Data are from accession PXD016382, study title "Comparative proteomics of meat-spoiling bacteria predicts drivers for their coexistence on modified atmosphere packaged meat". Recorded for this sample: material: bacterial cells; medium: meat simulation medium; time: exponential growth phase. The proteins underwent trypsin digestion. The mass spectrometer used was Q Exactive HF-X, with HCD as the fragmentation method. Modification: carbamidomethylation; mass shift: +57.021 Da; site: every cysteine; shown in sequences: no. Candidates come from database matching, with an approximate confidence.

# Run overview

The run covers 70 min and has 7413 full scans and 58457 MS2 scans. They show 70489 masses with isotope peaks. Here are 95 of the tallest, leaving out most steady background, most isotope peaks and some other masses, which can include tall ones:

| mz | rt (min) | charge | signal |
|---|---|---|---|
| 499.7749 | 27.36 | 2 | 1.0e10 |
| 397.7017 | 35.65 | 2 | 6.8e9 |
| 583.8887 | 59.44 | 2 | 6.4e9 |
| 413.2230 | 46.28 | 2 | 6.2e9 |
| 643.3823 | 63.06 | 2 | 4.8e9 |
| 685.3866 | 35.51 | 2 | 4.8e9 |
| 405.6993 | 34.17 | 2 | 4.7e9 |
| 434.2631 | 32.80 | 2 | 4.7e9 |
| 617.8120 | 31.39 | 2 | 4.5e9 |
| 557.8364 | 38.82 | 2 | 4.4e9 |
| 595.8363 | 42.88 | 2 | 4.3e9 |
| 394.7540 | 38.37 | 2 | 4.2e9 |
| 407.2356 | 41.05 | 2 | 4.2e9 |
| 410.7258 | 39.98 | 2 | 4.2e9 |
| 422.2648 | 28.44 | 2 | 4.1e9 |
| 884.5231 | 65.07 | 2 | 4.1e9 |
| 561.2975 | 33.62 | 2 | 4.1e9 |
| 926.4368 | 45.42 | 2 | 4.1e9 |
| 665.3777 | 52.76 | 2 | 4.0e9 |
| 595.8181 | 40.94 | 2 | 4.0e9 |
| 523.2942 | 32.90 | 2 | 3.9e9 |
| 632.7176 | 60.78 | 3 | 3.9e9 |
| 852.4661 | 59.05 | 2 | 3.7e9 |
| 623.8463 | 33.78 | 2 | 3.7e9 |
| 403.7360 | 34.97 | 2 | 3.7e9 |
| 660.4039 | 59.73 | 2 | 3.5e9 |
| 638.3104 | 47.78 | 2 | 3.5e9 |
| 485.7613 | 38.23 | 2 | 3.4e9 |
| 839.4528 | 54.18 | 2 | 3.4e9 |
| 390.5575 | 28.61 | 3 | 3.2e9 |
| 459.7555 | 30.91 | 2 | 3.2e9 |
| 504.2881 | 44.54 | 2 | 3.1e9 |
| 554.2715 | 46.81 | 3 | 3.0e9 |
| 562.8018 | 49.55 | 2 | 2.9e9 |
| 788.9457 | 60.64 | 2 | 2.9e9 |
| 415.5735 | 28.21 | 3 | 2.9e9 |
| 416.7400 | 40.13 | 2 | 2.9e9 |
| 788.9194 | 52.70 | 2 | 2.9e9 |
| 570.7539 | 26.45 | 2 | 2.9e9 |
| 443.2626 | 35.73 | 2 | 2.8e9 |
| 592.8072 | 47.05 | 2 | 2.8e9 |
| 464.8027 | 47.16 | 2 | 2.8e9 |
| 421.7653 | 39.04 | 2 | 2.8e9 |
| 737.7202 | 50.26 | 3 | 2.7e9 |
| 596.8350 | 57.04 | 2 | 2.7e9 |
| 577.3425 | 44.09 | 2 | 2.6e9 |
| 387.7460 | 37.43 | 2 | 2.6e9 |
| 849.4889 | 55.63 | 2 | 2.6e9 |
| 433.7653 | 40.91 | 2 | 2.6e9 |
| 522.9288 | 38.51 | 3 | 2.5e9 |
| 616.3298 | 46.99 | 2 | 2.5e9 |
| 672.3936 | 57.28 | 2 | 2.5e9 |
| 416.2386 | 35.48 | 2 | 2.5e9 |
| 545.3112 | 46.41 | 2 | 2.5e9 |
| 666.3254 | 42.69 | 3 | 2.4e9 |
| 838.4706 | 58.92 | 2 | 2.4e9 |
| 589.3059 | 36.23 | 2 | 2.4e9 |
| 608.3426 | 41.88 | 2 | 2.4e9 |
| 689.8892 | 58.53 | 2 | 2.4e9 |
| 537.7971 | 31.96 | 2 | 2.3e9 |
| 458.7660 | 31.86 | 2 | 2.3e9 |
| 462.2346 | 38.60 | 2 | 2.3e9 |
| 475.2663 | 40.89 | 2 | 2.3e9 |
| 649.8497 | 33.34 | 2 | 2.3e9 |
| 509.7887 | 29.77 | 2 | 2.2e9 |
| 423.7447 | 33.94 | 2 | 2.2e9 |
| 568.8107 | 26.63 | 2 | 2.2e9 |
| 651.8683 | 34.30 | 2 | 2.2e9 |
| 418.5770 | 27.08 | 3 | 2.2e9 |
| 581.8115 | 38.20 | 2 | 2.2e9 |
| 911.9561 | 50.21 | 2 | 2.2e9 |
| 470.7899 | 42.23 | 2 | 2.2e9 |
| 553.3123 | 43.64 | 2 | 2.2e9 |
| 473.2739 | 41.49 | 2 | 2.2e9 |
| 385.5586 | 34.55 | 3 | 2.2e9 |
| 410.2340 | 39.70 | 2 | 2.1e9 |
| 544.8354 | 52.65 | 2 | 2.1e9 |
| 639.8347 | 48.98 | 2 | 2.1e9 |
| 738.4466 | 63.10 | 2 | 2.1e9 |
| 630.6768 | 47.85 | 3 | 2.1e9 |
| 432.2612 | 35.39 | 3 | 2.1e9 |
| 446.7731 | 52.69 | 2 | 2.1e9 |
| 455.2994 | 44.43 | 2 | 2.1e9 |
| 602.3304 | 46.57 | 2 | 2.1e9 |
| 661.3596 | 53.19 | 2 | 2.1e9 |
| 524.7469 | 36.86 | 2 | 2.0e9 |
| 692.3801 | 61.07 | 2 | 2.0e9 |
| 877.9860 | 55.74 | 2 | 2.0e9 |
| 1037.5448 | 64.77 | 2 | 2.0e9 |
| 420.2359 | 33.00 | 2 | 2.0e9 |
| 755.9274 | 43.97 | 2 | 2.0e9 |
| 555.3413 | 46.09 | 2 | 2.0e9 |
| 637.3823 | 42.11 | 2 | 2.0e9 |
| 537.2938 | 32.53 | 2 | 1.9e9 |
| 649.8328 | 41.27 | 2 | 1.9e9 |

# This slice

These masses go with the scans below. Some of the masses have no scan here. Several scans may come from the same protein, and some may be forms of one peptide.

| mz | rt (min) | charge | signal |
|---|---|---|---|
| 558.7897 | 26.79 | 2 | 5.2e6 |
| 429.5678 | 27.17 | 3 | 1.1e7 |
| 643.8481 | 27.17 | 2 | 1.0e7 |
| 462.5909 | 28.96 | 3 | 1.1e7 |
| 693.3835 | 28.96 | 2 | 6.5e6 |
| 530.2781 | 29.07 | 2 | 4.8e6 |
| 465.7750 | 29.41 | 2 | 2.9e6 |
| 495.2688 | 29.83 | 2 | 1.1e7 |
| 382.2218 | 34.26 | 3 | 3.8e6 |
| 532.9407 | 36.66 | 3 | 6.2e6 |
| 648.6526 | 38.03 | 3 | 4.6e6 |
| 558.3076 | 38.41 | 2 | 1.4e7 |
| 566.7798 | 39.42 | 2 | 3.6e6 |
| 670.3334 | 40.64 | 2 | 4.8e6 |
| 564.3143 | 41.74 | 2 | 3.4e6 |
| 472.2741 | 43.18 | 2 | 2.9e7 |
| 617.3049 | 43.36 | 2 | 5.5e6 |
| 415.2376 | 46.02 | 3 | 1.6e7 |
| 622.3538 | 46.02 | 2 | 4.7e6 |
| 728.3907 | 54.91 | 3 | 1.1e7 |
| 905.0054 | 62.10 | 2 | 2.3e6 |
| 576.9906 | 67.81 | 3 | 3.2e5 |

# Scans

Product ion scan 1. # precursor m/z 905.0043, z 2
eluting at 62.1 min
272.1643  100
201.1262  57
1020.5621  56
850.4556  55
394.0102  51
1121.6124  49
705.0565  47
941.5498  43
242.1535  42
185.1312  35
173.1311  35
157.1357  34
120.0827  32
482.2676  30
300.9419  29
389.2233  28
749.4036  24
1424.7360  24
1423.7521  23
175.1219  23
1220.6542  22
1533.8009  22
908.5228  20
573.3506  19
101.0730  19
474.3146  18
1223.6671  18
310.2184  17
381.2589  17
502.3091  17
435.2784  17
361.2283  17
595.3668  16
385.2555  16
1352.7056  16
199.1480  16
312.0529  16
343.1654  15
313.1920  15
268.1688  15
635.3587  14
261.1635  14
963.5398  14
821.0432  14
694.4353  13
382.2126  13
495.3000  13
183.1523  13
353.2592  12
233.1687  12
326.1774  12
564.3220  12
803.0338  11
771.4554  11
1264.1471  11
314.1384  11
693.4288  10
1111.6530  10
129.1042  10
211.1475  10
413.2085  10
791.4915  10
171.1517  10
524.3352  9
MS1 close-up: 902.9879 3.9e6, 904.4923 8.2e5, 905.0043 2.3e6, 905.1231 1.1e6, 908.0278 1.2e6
Proposed sequence: TVAIAETDVAELITFSK with an M+1 precursor, probable
Source protein: Phosphoribosylamine--glycine ligase (purD, A0A1D2LE71)
Labelled peaks:
- F immonium, 120.0827
- y1-H2O, 129.1042
- a2, 173.1311
- b2, 201.1262
- b3, 272.1643
- y4, 482.2676
- y8, 908.5228
- y11, 1223.6671
- y12, 1352.7056
- y13, 1423.7521

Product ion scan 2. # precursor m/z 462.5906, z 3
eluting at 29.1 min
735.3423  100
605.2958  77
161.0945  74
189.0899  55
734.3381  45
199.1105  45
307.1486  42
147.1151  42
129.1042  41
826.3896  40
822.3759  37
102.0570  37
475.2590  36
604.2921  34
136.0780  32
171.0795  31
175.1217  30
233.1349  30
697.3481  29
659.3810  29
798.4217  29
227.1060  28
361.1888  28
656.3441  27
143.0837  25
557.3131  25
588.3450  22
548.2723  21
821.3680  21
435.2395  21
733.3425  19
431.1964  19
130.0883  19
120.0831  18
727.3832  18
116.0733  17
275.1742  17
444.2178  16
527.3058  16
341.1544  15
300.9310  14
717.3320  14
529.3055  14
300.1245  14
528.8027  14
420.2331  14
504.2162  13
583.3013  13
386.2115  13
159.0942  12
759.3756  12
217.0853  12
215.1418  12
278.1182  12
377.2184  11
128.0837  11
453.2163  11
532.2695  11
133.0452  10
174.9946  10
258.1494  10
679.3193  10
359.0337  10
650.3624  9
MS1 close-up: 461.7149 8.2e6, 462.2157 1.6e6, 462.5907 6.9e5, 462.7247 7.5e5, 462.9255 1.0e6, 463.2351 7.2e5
Proposed sequence: LREQEAALAEQK, confident
Source protein: MapZ extracellular domain-containing protein (BTBSAS_10020, A0A2X0QWI5)
Labelled peaks:
- E immonium, 102.0570
- y1-H2O, 129.1042
- y1-NH3, 130.0883
- y1, 147.1151
- y2-NH3, 258.1494
- y2, 275.1742
- y3-H2O, 386.2115
- y4, 475.2590
- b4, 527.3058
- y5, 588.3450
- b5, 656.3441
- y6, 659.3810
- b6, 727.3832
- b7, 798.4217

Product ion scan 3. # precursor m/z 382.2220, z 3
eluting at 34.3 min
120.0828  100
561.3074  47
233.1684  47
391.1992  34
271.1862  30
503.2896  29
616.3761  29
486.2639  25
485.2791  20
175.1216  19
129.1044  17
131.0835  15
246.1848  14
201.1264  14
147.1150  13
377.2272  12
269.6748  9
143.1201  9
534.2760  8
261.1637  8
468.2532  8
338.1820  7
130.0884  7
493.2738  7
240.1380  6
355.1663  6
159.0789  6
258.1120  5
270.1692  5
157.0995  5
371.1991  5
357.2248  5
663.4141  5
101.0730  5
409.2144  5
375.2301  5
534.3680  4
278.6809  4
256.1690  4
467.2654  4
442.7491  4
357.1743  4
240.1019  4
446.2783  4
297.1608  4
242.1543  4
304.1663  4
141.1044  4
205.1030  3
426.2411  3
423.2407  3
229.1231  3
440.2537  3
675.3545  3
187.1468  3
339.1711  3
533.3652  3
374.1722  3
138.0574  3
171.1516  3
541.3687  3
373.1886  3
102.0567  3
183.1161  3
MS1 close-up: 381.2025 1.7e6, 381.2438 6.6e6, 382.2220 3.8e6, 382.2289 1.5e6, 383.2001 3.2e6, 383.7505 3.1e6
Proposed sequence: QKDLVGLSER, confident
Source protein: MapZ extracellular domain-containing protein (BTBSAS_10020, A0A2X0QWI5)
Labelled peaks:
- a1, 101.0730
- E immonium, 102.0567
- b2-H2O++, 120.0828
- y1, 175.1216
- b2-NH3, 240.1380
- y2, 304.1663
- b3-NH3, 355.1663
- y3-H2O, 373.1886
- y3-NH3, 374.1722
- y3, 391.1992
- b4-H2O, 467.2654
- b4-NH3, 468.2532
- b4, 485.2791
- y5, 561.3074

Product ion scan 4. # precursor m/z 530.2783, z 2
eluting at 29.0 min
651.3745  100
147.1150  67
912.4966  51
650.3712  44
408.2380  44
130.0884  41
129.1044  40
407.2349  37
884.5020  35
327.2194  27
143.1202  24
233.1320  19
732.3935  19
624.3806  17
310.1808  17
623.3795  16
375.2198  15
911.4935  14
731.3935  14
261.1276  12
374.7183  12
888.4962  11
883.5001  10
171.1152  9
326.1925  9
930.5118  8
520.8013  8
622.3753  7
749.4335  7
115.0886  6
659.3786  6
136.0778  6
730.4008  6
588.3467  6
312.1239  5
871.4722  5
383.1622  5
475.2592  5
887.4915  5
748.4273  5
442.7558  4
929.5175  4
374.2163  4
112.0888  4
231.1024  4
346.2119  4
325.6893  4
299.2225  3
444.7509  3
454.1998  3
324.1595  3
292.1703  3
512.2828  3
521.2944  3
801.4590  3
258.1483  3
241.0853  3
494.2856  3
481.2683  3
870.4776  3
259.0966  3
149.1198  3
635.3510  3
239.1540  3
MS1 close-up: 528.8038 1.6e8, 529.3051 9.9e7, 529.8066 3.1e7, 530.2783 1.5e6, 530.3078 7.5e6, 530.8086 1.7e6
Proposed sequence: EEAAALAEQK, confident
Source protein: MapZ extracellular domain-containing protein (BTBSAS_10020, A0A2X0QWI5)
Labelled peaks:
- y1-H2O, 129.1044
- y1-NH3, 130.0884
- y1, 147.1150
- a2, 231.1024
- b2-H2O, 241.0853
- y2-NH3, 258.1483
- b2, 259.0966
- b3-H2O, 312.1239
- b4-H2O, 383.1622
- b5-H2O, 454.1998
- y4, 475.2592
- y5, 588.3467
- y6, 659.3786
- y8, 801.4590
- y9-H2O, 912.4966
- y9, 930.5118

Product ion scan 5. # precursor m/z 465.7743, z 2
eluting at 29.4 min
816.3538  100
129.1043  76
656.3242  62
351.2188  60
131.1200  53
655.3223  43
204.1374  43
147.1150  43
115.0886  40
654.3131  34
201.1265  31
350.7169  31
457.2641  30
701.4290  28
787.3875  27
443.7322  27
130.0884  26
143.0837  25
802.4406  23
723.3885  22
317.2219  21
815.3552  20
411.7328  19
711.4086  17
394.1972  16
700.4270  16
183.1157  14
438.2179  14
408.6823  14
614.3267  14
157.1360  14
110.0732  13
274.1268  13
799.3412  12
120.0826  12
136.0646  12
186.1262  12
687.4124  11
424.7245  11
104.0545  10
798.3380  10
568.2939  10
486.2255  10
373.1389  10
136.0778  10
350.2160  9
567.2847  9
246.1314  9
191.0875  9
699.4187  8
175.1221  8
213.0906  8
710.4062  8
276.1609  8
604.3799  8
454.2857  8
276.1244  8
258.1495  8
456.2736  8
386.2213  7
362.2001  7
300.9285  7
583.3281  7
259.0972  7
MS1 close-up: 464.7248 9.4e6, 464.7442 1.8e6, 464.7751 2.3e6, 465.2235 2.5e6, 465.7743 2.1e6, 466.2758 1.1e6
Proposed sequence: KDDAALIGK, probable
Source protein: Uncharacterized protein (BTBSAS_80039, A0A1D2LHG5)
Labelled peaks:
- y1-H2O, 129.1043
- y1-NH3, 130.0884
- y1, 147.1150
- y2-H2O, 186.1262
- y2, 204.1374
- y3, 317.2219
- parent-NH3++, 457.2641
- b6, 614.3267
- y7, 687.4124
- y8, 802.4406

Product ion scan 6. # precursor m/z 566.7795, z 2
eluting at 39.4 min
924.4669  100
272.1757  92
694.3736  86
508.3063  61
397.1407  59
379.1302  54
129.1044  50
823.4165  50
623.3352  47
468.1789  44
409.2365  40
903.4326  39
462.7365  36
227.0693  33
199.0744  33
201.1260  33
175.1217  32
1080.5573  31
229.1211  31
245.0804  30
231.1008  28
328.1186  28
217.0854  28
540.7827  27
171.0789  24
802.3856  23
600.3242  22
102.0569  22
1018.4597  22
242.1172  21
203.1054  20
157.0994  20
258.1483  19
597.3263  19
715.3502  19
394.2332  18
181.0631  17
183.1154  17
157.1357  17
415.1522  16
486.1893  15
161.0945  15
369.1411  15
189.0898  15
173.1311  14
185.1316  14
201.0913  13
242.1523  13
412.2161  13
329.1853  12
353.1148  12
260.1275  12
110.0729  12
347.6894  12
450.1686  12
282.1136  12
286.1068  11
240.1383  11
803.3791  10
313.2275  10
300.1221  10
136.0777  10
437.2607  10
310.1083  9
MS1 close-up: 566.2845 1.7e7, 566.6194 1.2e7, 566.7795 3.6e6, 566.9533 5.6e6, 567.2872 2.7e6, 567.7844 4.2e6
Proposed sequence: LDTSDYVYR with an M+1 precursor, probable
Source protein: Phosphoribosylamine--glycine ligase (purD, A0A1D2LE71)
Labelled peaks:
- Y immonium, 136.0777
- y1, 175.1217
- a2, 201.1260
- b2, 229.1211
- y3, 437.2607
- y4, 600.3242
- y5, 715.3502
- y6, 802.3856
- y7, 903.4326
- y8, 1018.4597

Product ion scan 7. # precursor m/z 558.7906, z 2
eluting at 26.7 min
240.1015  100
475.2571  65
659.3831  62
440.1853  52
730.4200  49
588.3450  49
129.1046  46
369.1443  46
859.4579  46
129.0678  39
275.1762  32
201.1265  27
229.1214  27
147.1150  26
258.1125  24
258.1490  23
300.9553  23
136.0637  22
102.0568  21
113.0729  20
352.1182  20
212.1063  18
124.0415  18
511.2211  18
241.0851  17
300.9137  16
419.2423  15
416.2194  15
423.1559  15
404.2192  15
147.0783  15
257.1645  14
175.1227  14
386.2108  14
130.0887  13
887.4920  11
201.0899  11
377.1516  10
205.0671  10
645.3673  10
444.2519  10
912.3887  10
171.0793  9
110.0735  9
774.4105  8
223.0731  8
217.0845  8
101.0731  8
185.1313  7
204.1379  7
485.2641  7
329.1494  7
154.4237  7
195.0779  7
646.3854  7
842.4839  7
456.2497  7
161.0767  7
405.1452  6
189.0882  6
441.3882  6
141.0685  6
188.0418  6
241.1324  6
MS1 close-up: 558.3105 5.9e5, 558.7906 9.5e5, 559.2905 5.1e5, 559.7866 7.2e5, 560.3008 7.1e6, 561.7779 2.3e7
Compared with scan 2, this peptide measures about 269.18 Da lighter. Shared peaks include that scan's y1, y2, y4, y5 and y6.
Proposed sequence: EQEAALAEQK, confident
Source protein: MapZ extracellular domain-containing protein (BTBSAS_10020, A0A2X0QWI5)
Labelled peaks:
- Q immonium, 101.0731
- a1, 102.0568
- y1-H2O, 129.1046
- y1-NH3, 130.0887
- y1, 147.1150
- int(AL), 185.1313
- int(EA), 201.0899
- b2-H2O, 240.1015
- b2-NH3, 241.0851
- y2-H2O, 257.1645
- b2, 258.1125
- y2-NH3, 258.1490
- y2, 275.1762
- int(QEA), 329.1494
- b3-H2O, 369.1443
- y3-H2O, 386.2108
- y3, 404.2192
- b4-H2O, 440.1853
- y4, 475.2571
- y9-H2O++, 485.2641
- b5-H2O, 511.2211
- y5, 588.3450
- y6, 659.3831
- y7, 730.4200
- y8, 859.4579

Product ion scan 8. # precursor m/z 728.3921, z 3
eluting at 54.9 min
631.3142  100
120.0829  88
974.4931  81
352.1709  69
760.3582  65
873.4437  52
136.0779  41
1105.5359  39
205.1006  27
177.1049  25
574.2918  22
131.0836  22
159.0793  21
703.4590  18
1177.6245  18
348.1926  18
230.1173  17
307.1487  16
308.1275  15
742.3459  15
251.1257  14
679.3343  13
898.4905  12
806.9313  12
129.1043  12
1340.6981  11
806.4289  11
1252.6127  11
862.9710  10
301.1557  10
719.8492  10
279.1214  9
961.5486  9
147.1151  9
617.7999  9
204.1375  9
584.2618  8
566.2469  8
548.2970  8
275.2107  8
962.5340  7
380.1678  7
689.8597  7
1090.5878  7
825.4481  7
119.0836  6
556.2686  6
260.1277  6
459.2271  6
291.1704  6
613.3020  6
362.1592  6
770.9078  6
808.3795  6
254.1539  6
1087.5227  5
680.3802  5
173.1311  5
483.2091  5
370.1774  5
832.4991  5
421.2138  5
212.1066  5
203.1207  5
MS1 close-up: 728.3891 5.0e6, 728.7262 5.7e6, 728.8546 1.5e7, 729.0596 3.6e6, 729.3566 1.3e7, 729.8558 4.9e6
Proposed sequence: SATQAIASLYSEEEPAFLKK, confident
Source protein: MapZ extracellular domain-containing protein (BTBSAS_10020, A0A2X0QWI5)
Labelled peaks:
- F immonium, 120.0829
- y1-H2O, 129.1043
- a2, 131.0836
- Y immonium, 136.0779
- y1, 147.1151
- b2, 159.0793
- b3, 260.1277
- y2, 275.2107
- int(ATQ), 301.1557
- b4-H2O, 370.1774
- b5, 459.2271
- y6, 703.4590
- y13++, 770.9078
- y14++, 806.4289
- y14++ isotope, 806.9313
- y7, 832.4991
- y15++, 862.9710
- y16++, 898.4905
- y8, 961.5486
- y9, 1090.5878
- y10, 1177.6245
- y11, 1340.6981
Likely also present: GFFMTLEGPEGSGK/2 at m/z 728.85, with y2 204.1375, b2 205.1006, y3 291.1704, y4 348.1926, b3 352.1709, b4 483.2091, y6 574.2918, b5 584.2618, y7 631.3142, y8 760.3582, y9 873.4437, y10 974.4931, y11 1105.5359, y12 1252.6127

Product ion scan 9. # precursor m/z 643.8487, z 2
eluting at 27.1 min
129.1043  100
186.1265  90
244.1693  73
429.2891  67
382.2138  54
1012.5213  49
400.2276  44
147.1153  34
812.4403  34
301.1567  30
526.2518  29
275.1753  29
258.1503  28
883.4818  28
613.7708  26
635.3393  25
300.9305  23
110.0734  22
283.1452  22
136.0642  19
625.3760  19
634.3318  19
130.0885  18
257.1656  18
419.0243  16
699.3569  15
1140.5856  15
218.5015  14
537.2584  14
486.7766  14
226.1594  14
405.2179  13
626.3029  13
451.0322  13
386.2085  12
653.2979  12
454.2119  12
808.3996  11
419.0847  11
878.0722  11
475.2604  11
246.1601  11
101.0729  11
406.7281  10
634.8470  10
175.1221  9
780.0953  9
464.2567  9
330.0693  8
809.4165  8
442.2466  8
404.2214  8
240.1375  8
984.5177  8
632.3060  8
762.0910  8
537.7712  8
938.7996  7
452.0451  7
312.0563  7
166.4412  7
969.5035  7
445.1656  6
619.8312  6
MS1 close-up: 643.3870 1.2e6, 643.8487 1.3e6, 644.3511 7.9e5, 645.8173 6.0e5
Proposed sequence: AREEAAALAEQK, probable
Source protein: MapZ extracellular domain-containing protein (BTBSAS_10020, A0A2X0QWI5)
Labelled peaks:
- Q immonium, 101.0729
- y1-H2O, 129.1043
- y1-NH3, 130.0885
- y1, 147.1153
- y2-H2O, 257.1656
- y2-NH3, 258.1503
- y2, 275.1753
- y3-H2O, 386.2085
- y3, 404.2214
- b8++, 406.7281
- b9++, 442.2466
- y4, 475.2604
- parent-H2O++, 634.8470
- parent-NH3++, 635.3393
- b7, 699.3569
- b8, 812.4403
- b9, 883.4818
- b10, 1012.5213
- b11, 1140.5856

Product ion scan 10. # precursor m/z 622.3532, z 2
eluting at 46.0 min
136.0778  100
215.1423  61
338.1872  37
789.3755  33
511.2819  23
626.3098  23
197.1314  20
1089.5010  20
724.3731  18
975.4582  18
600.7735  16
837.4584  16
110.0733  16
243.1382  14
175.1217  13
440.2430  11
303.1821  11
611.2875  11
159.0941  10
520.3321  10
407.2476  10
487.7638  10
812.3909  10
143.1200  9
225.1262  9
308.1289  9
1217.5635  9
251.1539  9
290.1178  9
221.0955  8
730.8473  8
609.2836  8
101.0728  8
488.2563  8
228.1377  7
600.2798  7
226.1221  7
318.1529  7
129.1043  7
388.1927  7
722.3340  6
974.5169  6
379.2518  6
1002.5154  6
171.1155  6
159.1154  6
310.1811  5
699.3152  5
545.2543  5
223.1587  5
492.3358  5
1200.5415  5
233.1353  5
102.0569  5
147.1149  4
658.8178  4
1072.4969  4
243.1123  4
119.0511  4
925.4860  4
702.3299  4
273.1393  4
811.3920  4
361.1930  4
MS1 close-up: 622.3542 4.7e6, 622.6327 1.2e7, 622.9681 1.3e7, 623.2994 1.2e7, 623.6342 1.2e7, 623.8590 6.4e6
Proposed sequence: GVLHLIGTDYR, confident
Source protein: Uncharacterized protein (BTBSAS_80039, A0A1D2LHG5)
Labelled peaks:
- H immonium, 110.0733
- a2, 129.1043
- Y immonium, 136.0778
- y1, 175.1217
- y2, 338.1872
- a4, 379.2518
- b4, 407.2476
- y8++, 487.7638
- a5, 492.3358
- b5, 520.3321
- y5, 611.2875
- y6, 724.3731
- y7, 837.4584
- y8, 974.5169
Likely also present: ELYGSVQNWYDAHQR/3 at m/z 622.63, with b2 243.1382, y2 303.1821, y3 440.2430, y4 511.2819, y5 626.3098, y6 789.3755, y7 975.4582, y8 1089.5010, y9 1217.5635

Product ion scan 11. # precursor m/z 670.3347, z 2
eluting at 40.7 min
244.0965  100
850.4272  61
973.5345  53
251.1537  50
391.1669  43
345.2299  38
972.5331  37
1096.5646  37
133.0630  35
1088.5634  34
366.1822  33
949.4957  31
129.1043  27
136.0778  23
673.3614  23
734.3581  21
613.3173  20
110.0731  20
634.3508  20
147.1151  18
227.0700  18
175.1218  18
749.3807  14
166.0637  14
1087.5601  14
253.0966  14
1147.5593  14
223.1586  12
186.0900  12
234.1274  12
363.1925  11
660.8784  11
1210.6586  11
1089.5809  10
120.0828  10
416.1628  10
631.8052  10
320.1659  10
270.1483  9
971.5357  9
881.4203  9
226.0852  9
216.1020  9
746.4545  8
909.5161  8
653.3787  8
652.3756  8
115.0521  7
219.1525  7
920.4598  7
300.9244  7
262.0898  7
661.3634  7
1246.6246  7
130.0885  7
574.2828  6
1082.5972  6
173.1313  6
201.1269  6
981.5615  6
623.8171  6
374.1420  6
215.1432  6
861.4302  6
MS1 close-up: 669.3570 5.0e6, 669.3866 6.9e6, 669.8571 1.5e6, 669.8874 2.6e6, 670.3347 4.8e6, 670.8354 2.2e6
Proposed sequence: DQFVTDGTLSEK, confident
Source protein: Uncharacterized protein (BTBSAS_80039, A0A1D2LHG5)
Labelled peaks:
- F immonium, 120.0828
- y1-H2O, 129.1043
- y1-NH3, 130.0885
- y1, 147.1151
- a2, 216.1020
- b2-H2O, 226.0852
- b2-NH3, 227.0700
- b2, 244.0965
- y3, 363.1925
- b3-NH3, 374.1420
- b3, 391.1669
- y6, 634.3508
- y7, 749.3807
- y8, 850.4272
- y9, 949.4957
- y10, 1096.5646

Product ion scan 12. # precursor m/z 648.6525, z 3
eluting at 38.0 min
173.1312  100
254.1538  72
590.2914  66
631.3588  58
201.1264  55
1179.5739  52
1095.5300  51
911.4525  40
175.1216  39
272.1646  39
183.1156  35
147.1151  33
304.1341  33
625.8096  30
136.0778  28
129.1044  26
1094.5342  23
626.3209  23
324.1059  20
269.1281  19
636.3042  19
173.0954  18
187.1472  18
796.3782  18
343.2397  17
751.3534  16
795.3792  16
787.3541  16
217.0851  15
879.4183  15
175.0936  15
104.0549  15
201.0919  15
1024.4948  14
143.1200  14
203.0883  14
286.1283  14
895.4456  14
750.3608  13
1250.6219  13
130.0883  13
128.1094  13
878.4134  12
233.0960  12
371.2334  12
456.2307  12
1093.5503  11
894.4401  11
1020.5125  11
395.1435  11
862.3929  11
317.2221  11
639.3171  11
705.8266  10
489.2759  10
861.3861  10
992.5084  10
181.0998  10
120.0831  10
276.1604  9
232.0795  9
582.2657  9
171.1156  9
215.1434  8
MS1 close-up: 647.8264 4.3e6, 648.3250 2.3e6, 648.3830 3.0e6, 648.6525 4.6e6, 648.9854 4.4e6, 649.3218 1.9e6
Proposed sequence: VTAVYCAPGNPGMHGDGIK, confident
Source protein: Phosphoribosylamine--glycine ligase (purD, A0A1D2LE71)
Labelled peaks:
- M immonium, 104.0549
- y1-H2O, 129.1044
- y1-NH3, 130.0883
- Y immonium, 136.0778
- int(AV-CO), 143.1200
- y1, 147.1151
- int(AV), 171.1156
- int(TA), 173.0954
- a2, 173.1312
- b2-H2O, 183.1156
- b2, 201.1264
- int(CA), 232.0795
- b3-H2O, 254.1538
- int(PGN), 269.1281
- b3, 272.1646
- int(PGM), 286.1283
- y3, 317.2221
- int(YC), 324.1059
- a4, 343.2397
- b4, 371.2334
- int(YCA), 395.1435
- y9++, 456.2307
- y5, 489.2759
- y12++, 590.2914
- y13++, 625.8096
- y14++, 705.8266
- y15++, 787.3541
- y9, 911.4525
- y12, 1179.5739
- y13, 1250.6219

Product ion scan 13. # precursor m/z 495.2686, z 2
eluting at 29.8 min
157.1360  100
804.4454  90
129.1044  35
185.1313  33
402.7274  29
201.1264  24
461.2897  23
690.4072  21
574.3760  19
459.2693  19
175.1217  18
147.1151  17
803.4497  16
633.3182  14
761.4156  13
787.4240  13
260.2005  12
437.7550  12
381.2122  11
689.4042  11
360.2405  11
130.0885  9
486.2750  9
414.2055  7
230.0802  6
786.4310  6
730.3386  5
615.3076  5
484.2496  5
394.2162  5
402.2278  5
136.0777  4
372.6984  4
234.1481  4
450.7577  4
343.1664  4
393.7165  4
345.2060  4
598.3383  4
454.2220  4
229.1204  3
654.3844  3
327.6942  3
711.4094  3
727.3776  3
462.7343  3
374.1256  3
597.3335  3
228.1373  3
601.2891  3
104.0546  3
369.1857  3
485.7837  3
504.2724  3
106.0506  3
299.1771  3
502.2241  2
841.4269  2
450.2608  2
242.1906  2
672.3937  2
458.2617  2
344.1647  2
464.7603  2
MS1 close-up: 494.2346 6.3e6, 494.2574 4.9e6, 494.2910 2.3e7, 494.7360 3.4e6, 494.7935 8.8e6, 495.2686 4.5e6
Proposed sequence: DLKEDEIK, confident
Source protein: MapZ extracellular domain-containing protein (BTBSAS_10020, A0A2X0QWI5)
Labelled peaks:
- y1-H2O, 129.1044
- y1-NH3, 130.0885
- y1, 147.1151
- a2, 201.1264
- b2, 229.1204
- y2-H2O, 242.1906
- y2, 260.2005
- y6-NH3++, 372.6984
- y6++, 381.2122
- y7++, 437.7550
- y4, 504.2724
- b5, 601.2891
- y5-H2O, 615.3076
- y5, 633.3182
- b6, 730.3386
- y6, 761.4156
Likely also present: ALNDLTGKR/2 at m/z 494.29, with y1 175.1217, b2 185.1313, b3 299.1771, y3 360.2405, b4 414.2055, y4 461.2897, y5 574.3760, y6 689.4042, y7 803.4497

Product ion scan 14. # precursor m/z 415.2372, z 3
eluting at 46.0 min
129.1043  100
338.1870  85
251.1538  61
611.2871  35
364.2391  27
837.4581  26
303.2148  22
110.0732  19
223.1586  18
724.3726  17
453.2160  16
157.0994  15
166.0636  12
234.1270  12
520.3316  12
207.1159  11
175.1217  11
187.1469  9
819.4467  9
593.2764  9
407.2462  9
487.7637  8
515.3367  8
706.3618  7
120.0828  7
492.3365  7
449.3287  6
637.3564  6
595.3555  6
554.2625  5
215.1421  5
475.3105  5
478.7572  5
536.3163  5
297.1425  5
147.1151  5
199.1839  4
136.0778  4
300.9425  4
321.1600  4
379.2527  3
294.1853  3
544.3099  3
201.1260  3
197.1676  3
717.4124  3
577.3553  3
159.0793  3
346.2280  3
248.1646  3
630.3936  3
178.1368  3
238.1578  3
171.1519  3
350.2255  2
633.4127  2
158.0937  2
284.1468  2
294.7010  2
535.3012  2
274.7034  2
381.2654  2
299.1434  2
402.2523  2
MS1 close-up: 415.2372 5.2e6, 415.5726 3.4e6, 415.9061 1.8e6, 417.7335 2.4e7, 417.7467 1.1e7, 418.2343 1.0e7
Same neutral mass as scan 10, in a different charge state and at about the same time. Recurring here: scan 10's b4, b5, y1, y2, y5, y6, y7 and y8++.
Proposed sequence: GVLHLIGTDYR, confident
Source protein: Uncharacterized protein (BTBSAS_80039, A0A1D2LHG5)
Labelled peaks:
- H immonium, 110.0732
- a2, 129.1043
- Y immonium, 136.0778
- b2, 157.0994
- y1-NH3, 158.0937
- int(GT), 159.0793
- y1, 175.1217
- int(LH-CO), 223.1586
- int(LH), 251.1538
- y5-H2O++, 297.1425
- y2-NH3, 321.1600
- y2, 338.1870
- int(VLH), 350.2255
- int(LHL), 364.2391
- a4, 379.2527
- b4, 407.2462
- y3, 453.2160
- y8-H2O++, 478.7572
- y8++, 487.7637
- a5, 492.3365
- b5, 520.3316
- y9-H2O++, 535.3012
- y9++, 544.3099
- y4, 554.2625
- y5-H2O, 593.2764
- y5, 611.2871
- b6, 633.4127
- y6-H2O, 706.3618
- y6, 724.3726
- y7-H2O, 819.4467
- y7, 837.4581

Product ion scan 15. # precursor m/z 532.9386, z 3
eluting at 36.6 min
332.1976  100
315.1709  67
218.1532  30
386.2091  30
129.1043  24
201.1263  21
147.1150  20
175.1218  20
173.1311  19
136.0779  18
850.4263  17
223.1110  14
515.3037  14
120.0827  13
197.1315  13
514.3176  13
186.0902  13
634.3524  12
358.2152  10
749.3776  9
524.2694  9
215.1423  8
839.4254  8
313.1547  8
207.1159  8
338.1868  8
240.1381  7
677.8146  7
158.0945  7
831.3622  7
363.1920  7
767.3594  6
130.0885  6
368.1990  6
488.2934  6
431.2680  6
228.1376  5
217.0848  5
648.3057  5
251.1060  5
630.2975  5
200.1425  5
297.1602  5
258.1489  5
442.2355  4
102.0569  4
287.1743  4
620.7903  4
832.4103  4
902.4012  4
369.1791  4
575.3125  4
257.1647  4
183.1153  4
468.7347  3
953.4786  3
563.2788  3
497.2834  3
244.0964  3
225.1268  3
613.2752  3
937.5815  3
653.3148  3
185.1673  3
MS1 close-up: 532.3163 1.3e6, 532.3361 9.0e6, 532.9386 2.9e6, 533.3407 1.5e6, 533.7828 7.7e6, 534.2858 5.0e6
Relative to scan 11, the neutral mass is about 257.14 Da heavier. Shared peaks include scan 11's y1, y3, y6, y7 and y8. Moved by the same mass: scan 11's b3 to 648.3057 (b5 here).
Proposed sequence: EKDQFVTDGTLSEK, probable
Source protein: Uncharacterized protein (BTBSAS_80039, A0A1D2LHG5)
Labelled peaks:
- a1, 102.0569
- F immonium, 120.0827
- y1-H2O, 129.1043
- y1-NH3, 130.0885
- y1, 147.1150
- b2-H2O, 240.1381
- b2, 258.1489
- y3, 363.1920
- b5-H2O, 630.2975
- y6, 634.3524
- b5, 648.3057
- y7, 749.3776
- y8-H2O, 832.4103
- y8, 850.4263

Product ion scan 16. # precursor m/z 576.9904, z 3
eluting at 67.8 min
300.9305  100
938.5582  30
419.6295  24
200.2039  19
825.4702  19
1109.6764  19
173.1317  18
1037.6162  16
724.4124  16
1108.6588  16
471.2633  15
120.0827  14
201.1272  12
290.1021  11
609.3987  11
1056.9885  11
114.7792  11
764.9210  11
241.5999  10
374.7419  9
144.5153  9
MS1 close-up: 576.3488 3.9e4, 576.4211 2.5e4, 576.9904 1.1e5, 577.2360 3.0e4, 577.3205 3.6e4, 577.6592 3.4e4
Proposed sequence: LSSDFAAVITDLLAHR, probable
Source protein: Phosphoribosylamine--glycine ligase (purD, A0A1D2LE71)
Labelled peaks:
- F immonium, 120.0827
- a2, 173.1317
- b2, 201.1272
- int(SSD), 290.1021
- y5, 609.3987
- y6, 724.4124
- y14++, 764.9210
- y7, 825.4702
- y8, 938.5582
- y9, 1037.6162
- y10, 1108.6588

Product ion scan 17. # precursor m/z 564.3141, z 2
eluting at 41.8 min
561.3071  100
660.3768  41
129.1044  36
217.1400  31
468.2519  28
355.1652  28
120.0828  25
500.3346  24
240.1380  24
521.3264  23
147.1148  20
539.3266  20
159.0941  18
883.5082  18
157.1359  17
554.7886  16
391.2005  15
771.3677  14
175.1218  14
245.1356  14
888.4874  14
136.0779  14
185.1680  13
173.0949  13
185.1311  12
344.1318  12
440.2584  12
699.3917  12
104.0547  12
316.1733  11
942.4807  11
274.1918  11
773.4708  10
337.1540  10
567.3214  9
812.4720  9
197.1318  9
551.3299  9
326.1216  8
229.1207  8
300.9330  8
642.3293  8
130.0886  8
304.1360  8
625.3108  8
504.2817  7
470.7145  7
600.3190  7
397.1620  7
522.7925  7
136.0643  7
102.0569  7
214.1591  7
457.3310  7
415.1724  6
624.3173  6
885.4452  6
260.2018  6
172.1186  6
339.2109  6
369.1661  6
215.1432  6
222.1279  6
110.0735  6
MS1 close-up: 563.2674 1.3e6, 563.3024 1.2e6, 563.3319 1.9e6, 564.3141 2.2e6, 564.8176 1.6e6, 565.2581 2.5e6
Relative to scan 3, this peptide measures about 17.03 Da lighter. The peaks in common include scan 3's y1, y3 and y5. Moved by the same mass: that scan's b4 to 468.2519.
Proposed sequence: (pyro)-QKDLVGLSER, confident
Source protein: MapZ extracellular domain-containing protein (BTBSAS_10020, A0A2X0QWI5)
Labelled peaks:
- E immonium, 102.0569
- y1, 175.1218
- b2-H2O, 222.1279
- b2, 240.1380
- b3-H2O, 337.1540
- b3, 355.1652
- y3, 391.2005
- a4, 440.2584
- b4, 468.2519
- y4, 504.2817
- a5, 539.3266
- y5, 561.3071
- b5, 567.3214
- y6, 660.3768
- y7, 773.4708
- y8, 888.4874

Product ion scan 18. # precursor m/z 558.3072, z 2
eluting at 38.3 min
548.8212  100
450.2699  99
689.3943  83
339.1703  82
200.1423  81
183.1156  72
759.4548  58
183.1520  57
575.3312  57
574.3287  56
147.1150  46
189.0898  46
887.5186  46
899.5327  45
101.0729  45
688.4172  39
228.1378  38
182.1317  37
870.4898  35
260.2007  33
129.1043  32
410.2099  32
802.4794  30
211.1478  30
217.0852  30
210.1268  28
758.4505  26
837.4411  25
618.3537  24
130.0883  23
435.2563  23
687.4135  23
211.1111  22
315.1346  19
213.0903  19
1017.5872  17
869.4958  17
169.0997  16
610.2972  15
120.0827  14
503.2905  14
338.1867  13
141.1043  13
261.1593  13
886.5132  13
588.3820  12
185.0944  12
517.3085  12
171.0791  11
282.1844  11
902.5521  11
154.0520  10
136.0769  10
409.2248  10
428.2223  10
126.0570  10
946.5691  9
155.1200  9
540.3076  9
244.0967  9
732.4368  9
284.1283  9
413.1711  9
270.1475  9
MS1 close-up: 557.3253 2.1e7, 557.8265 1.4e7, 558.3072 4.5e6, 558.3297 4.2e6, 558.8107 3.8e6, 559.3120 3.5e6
Proposed sequence: SEPLATGLAEK, confident
Source protein: Uncharacterized protein (BTBSAS_80039, A0A1D2LHG5)
Labelled peaks:
- y1-H2O, 129.1043
- y1-NH3, 130.0883
- y1, 147.1150
- a2, 189.0898
- b2, 217.0852
- int(PLA), 282.1844
- y9++, 450.2699
- y5, 517.3085
- y6, 618.3537
- y7, 689.3943
- y8, 802.4794
- y9, 899.5327

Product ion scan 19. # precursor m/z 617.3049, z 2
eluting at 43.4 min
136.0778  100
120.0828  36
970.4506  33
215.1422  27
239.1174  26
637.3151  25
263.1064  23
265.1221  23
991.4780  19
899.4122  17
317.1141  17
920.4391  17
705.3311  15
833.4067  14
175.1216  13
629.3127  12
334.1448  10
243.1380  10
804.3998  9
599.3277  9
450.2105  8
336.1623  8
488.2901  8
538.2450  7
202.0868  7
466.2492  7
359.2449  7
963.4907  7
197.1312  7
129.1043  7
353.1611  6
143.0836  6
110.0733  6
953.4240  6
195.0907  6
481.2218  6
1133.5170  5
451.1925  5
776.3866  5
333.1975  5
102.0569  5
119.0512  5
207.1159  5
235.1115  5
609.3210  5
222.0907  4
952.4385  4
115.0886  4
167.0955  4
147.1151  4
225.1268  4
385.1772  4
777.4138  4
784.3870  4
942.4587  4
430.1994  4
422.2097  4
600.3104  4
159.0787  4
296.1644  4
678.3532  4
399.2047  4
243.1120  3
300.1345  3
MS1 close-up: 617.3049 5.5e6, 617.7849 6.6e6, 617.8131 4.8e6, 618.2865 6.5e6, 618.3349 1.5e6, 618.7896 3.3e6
Proposed sequence: ELASGFYYQR, probable
Labelled peaks:
- a1, 102.0569
- F immonium, 120.0828
- Y immonium, 136.0778
- y1, 175.1216
- a2, 215.1422
- b2-H2O, 225.1268
- b2, 243.1380
- b3-H2O, 296.1644
- y3, 466.2492
- y4, 629.3127
- y5, 776.3866
- y6, 833.4067
- y7, 920.4391
- y8, 991.4780

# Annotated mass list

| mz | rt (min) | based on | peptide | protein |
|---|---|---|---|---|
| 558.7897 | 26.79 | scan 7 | EQEAALAEQK | MapZ extracellular domain-containing protein (A0A2X0QWI5) |
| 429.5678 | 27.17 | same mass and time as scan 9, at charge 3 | AREEAAALAEQK | MapZ extracellular domain-containing protein (A0A2X0QWI5) |
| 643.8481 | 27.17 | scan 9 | AREEAAALAEQK | MapZ extracellular domain-containing protein (A0A2X0QWI5) |
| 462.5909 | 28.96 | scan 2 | LREQEAALAEQK | MapZ extracellular domain-containing protein (A0A2X0QWI5) |
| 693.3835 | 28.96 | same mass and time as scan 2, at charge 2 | LREQEAALAEQK | MapZ extracellular domain-containing protein (A0A2X0QWI5) |
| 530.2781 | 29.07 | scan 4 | EEAAALAEQK | MapZ extracellular domain-containing protein (A0A2X0QWI5) |
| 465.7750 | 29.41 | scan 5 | KDDAALIGK | Uncharacterized protein (A0A1D2LHG5) |
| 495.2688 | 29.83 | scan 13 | DLKEDEIK | MapZ extracellular domain-containing protein (A0A2X0QWI5) |
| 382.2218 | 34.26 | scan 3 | QKDLVGLSER | MapZ extracellular domain-containing protein (A0A2X0QWI5) |
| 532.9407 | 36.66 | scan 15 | EKDQFVTDGTLSEK | Uncharacterized protein (A0A1D2LHG5) |
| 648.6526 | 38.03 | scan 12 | VTAVYCAPGNPGMHGDGIK | purD |
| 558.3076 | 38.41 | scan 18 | SEPLATGLAEK | Uncharacterized protein (A0A1D2LHG5) |
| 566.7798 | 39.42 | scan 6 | LDTSDYVYR with an M+1 precursor | purD |
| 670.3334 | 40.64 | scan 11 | DQFVTDGTLSEK | Uncharacterized protein (A0A1D2LHG5) |
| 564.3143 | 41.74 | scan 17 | (pyro)-QKDLVGLSER | MapZ extracellular domain-containing protein (A0A2X0QWI5) |
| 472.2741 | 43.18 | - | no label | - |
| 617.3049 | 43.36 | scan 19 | ELASGFYYQR | - |
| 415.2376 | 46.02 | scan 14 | GVLHLIGTDYR | Uncharacterized protein (A0A1D2LHG5) |
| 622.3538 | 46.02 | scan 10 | GVLHLIGTDYR | Uncharacterized protein (A0A1D2LHG5) |
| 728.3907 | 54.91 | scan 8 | SATQAIASLYSEEEPAFLKK | MapZ extracellular domain-containing protein (A0A2X0QWI5) |
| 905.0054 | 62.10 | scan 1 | TVAIAETDVAELITFSK with an M+1 precursor | purD |
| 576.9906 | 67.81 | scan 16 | LSSDFAAVITDLLAHR | purD |

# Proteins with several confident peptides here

- Scans 1, 6, 12 and 16: 4 peptides of Phosphoribosylamine--glycine ligase (purD, A0A1D2LE71). These scans cover residues 25-60, 301-316 and 404-412 of its 435 residues.
- Scans 2, 3, 4, 7, 8, 9, 13 and 17: 7 peptides of MapZ extracellular domain-containing protein (BTBSAS_10020, A0A2X0QWI5). These scans cover residues 69-96, 206-215 and 266-289 of its 380 residues.
- Scans 5, 10, 11, 14, 15 and 18: 5 peptides of Uncharacterized protein (BTBSAS_80039, A0A1D2LHG5). These scans cover residues 46-56, 82-92, 134-147 and 172-180 of its 209 residues.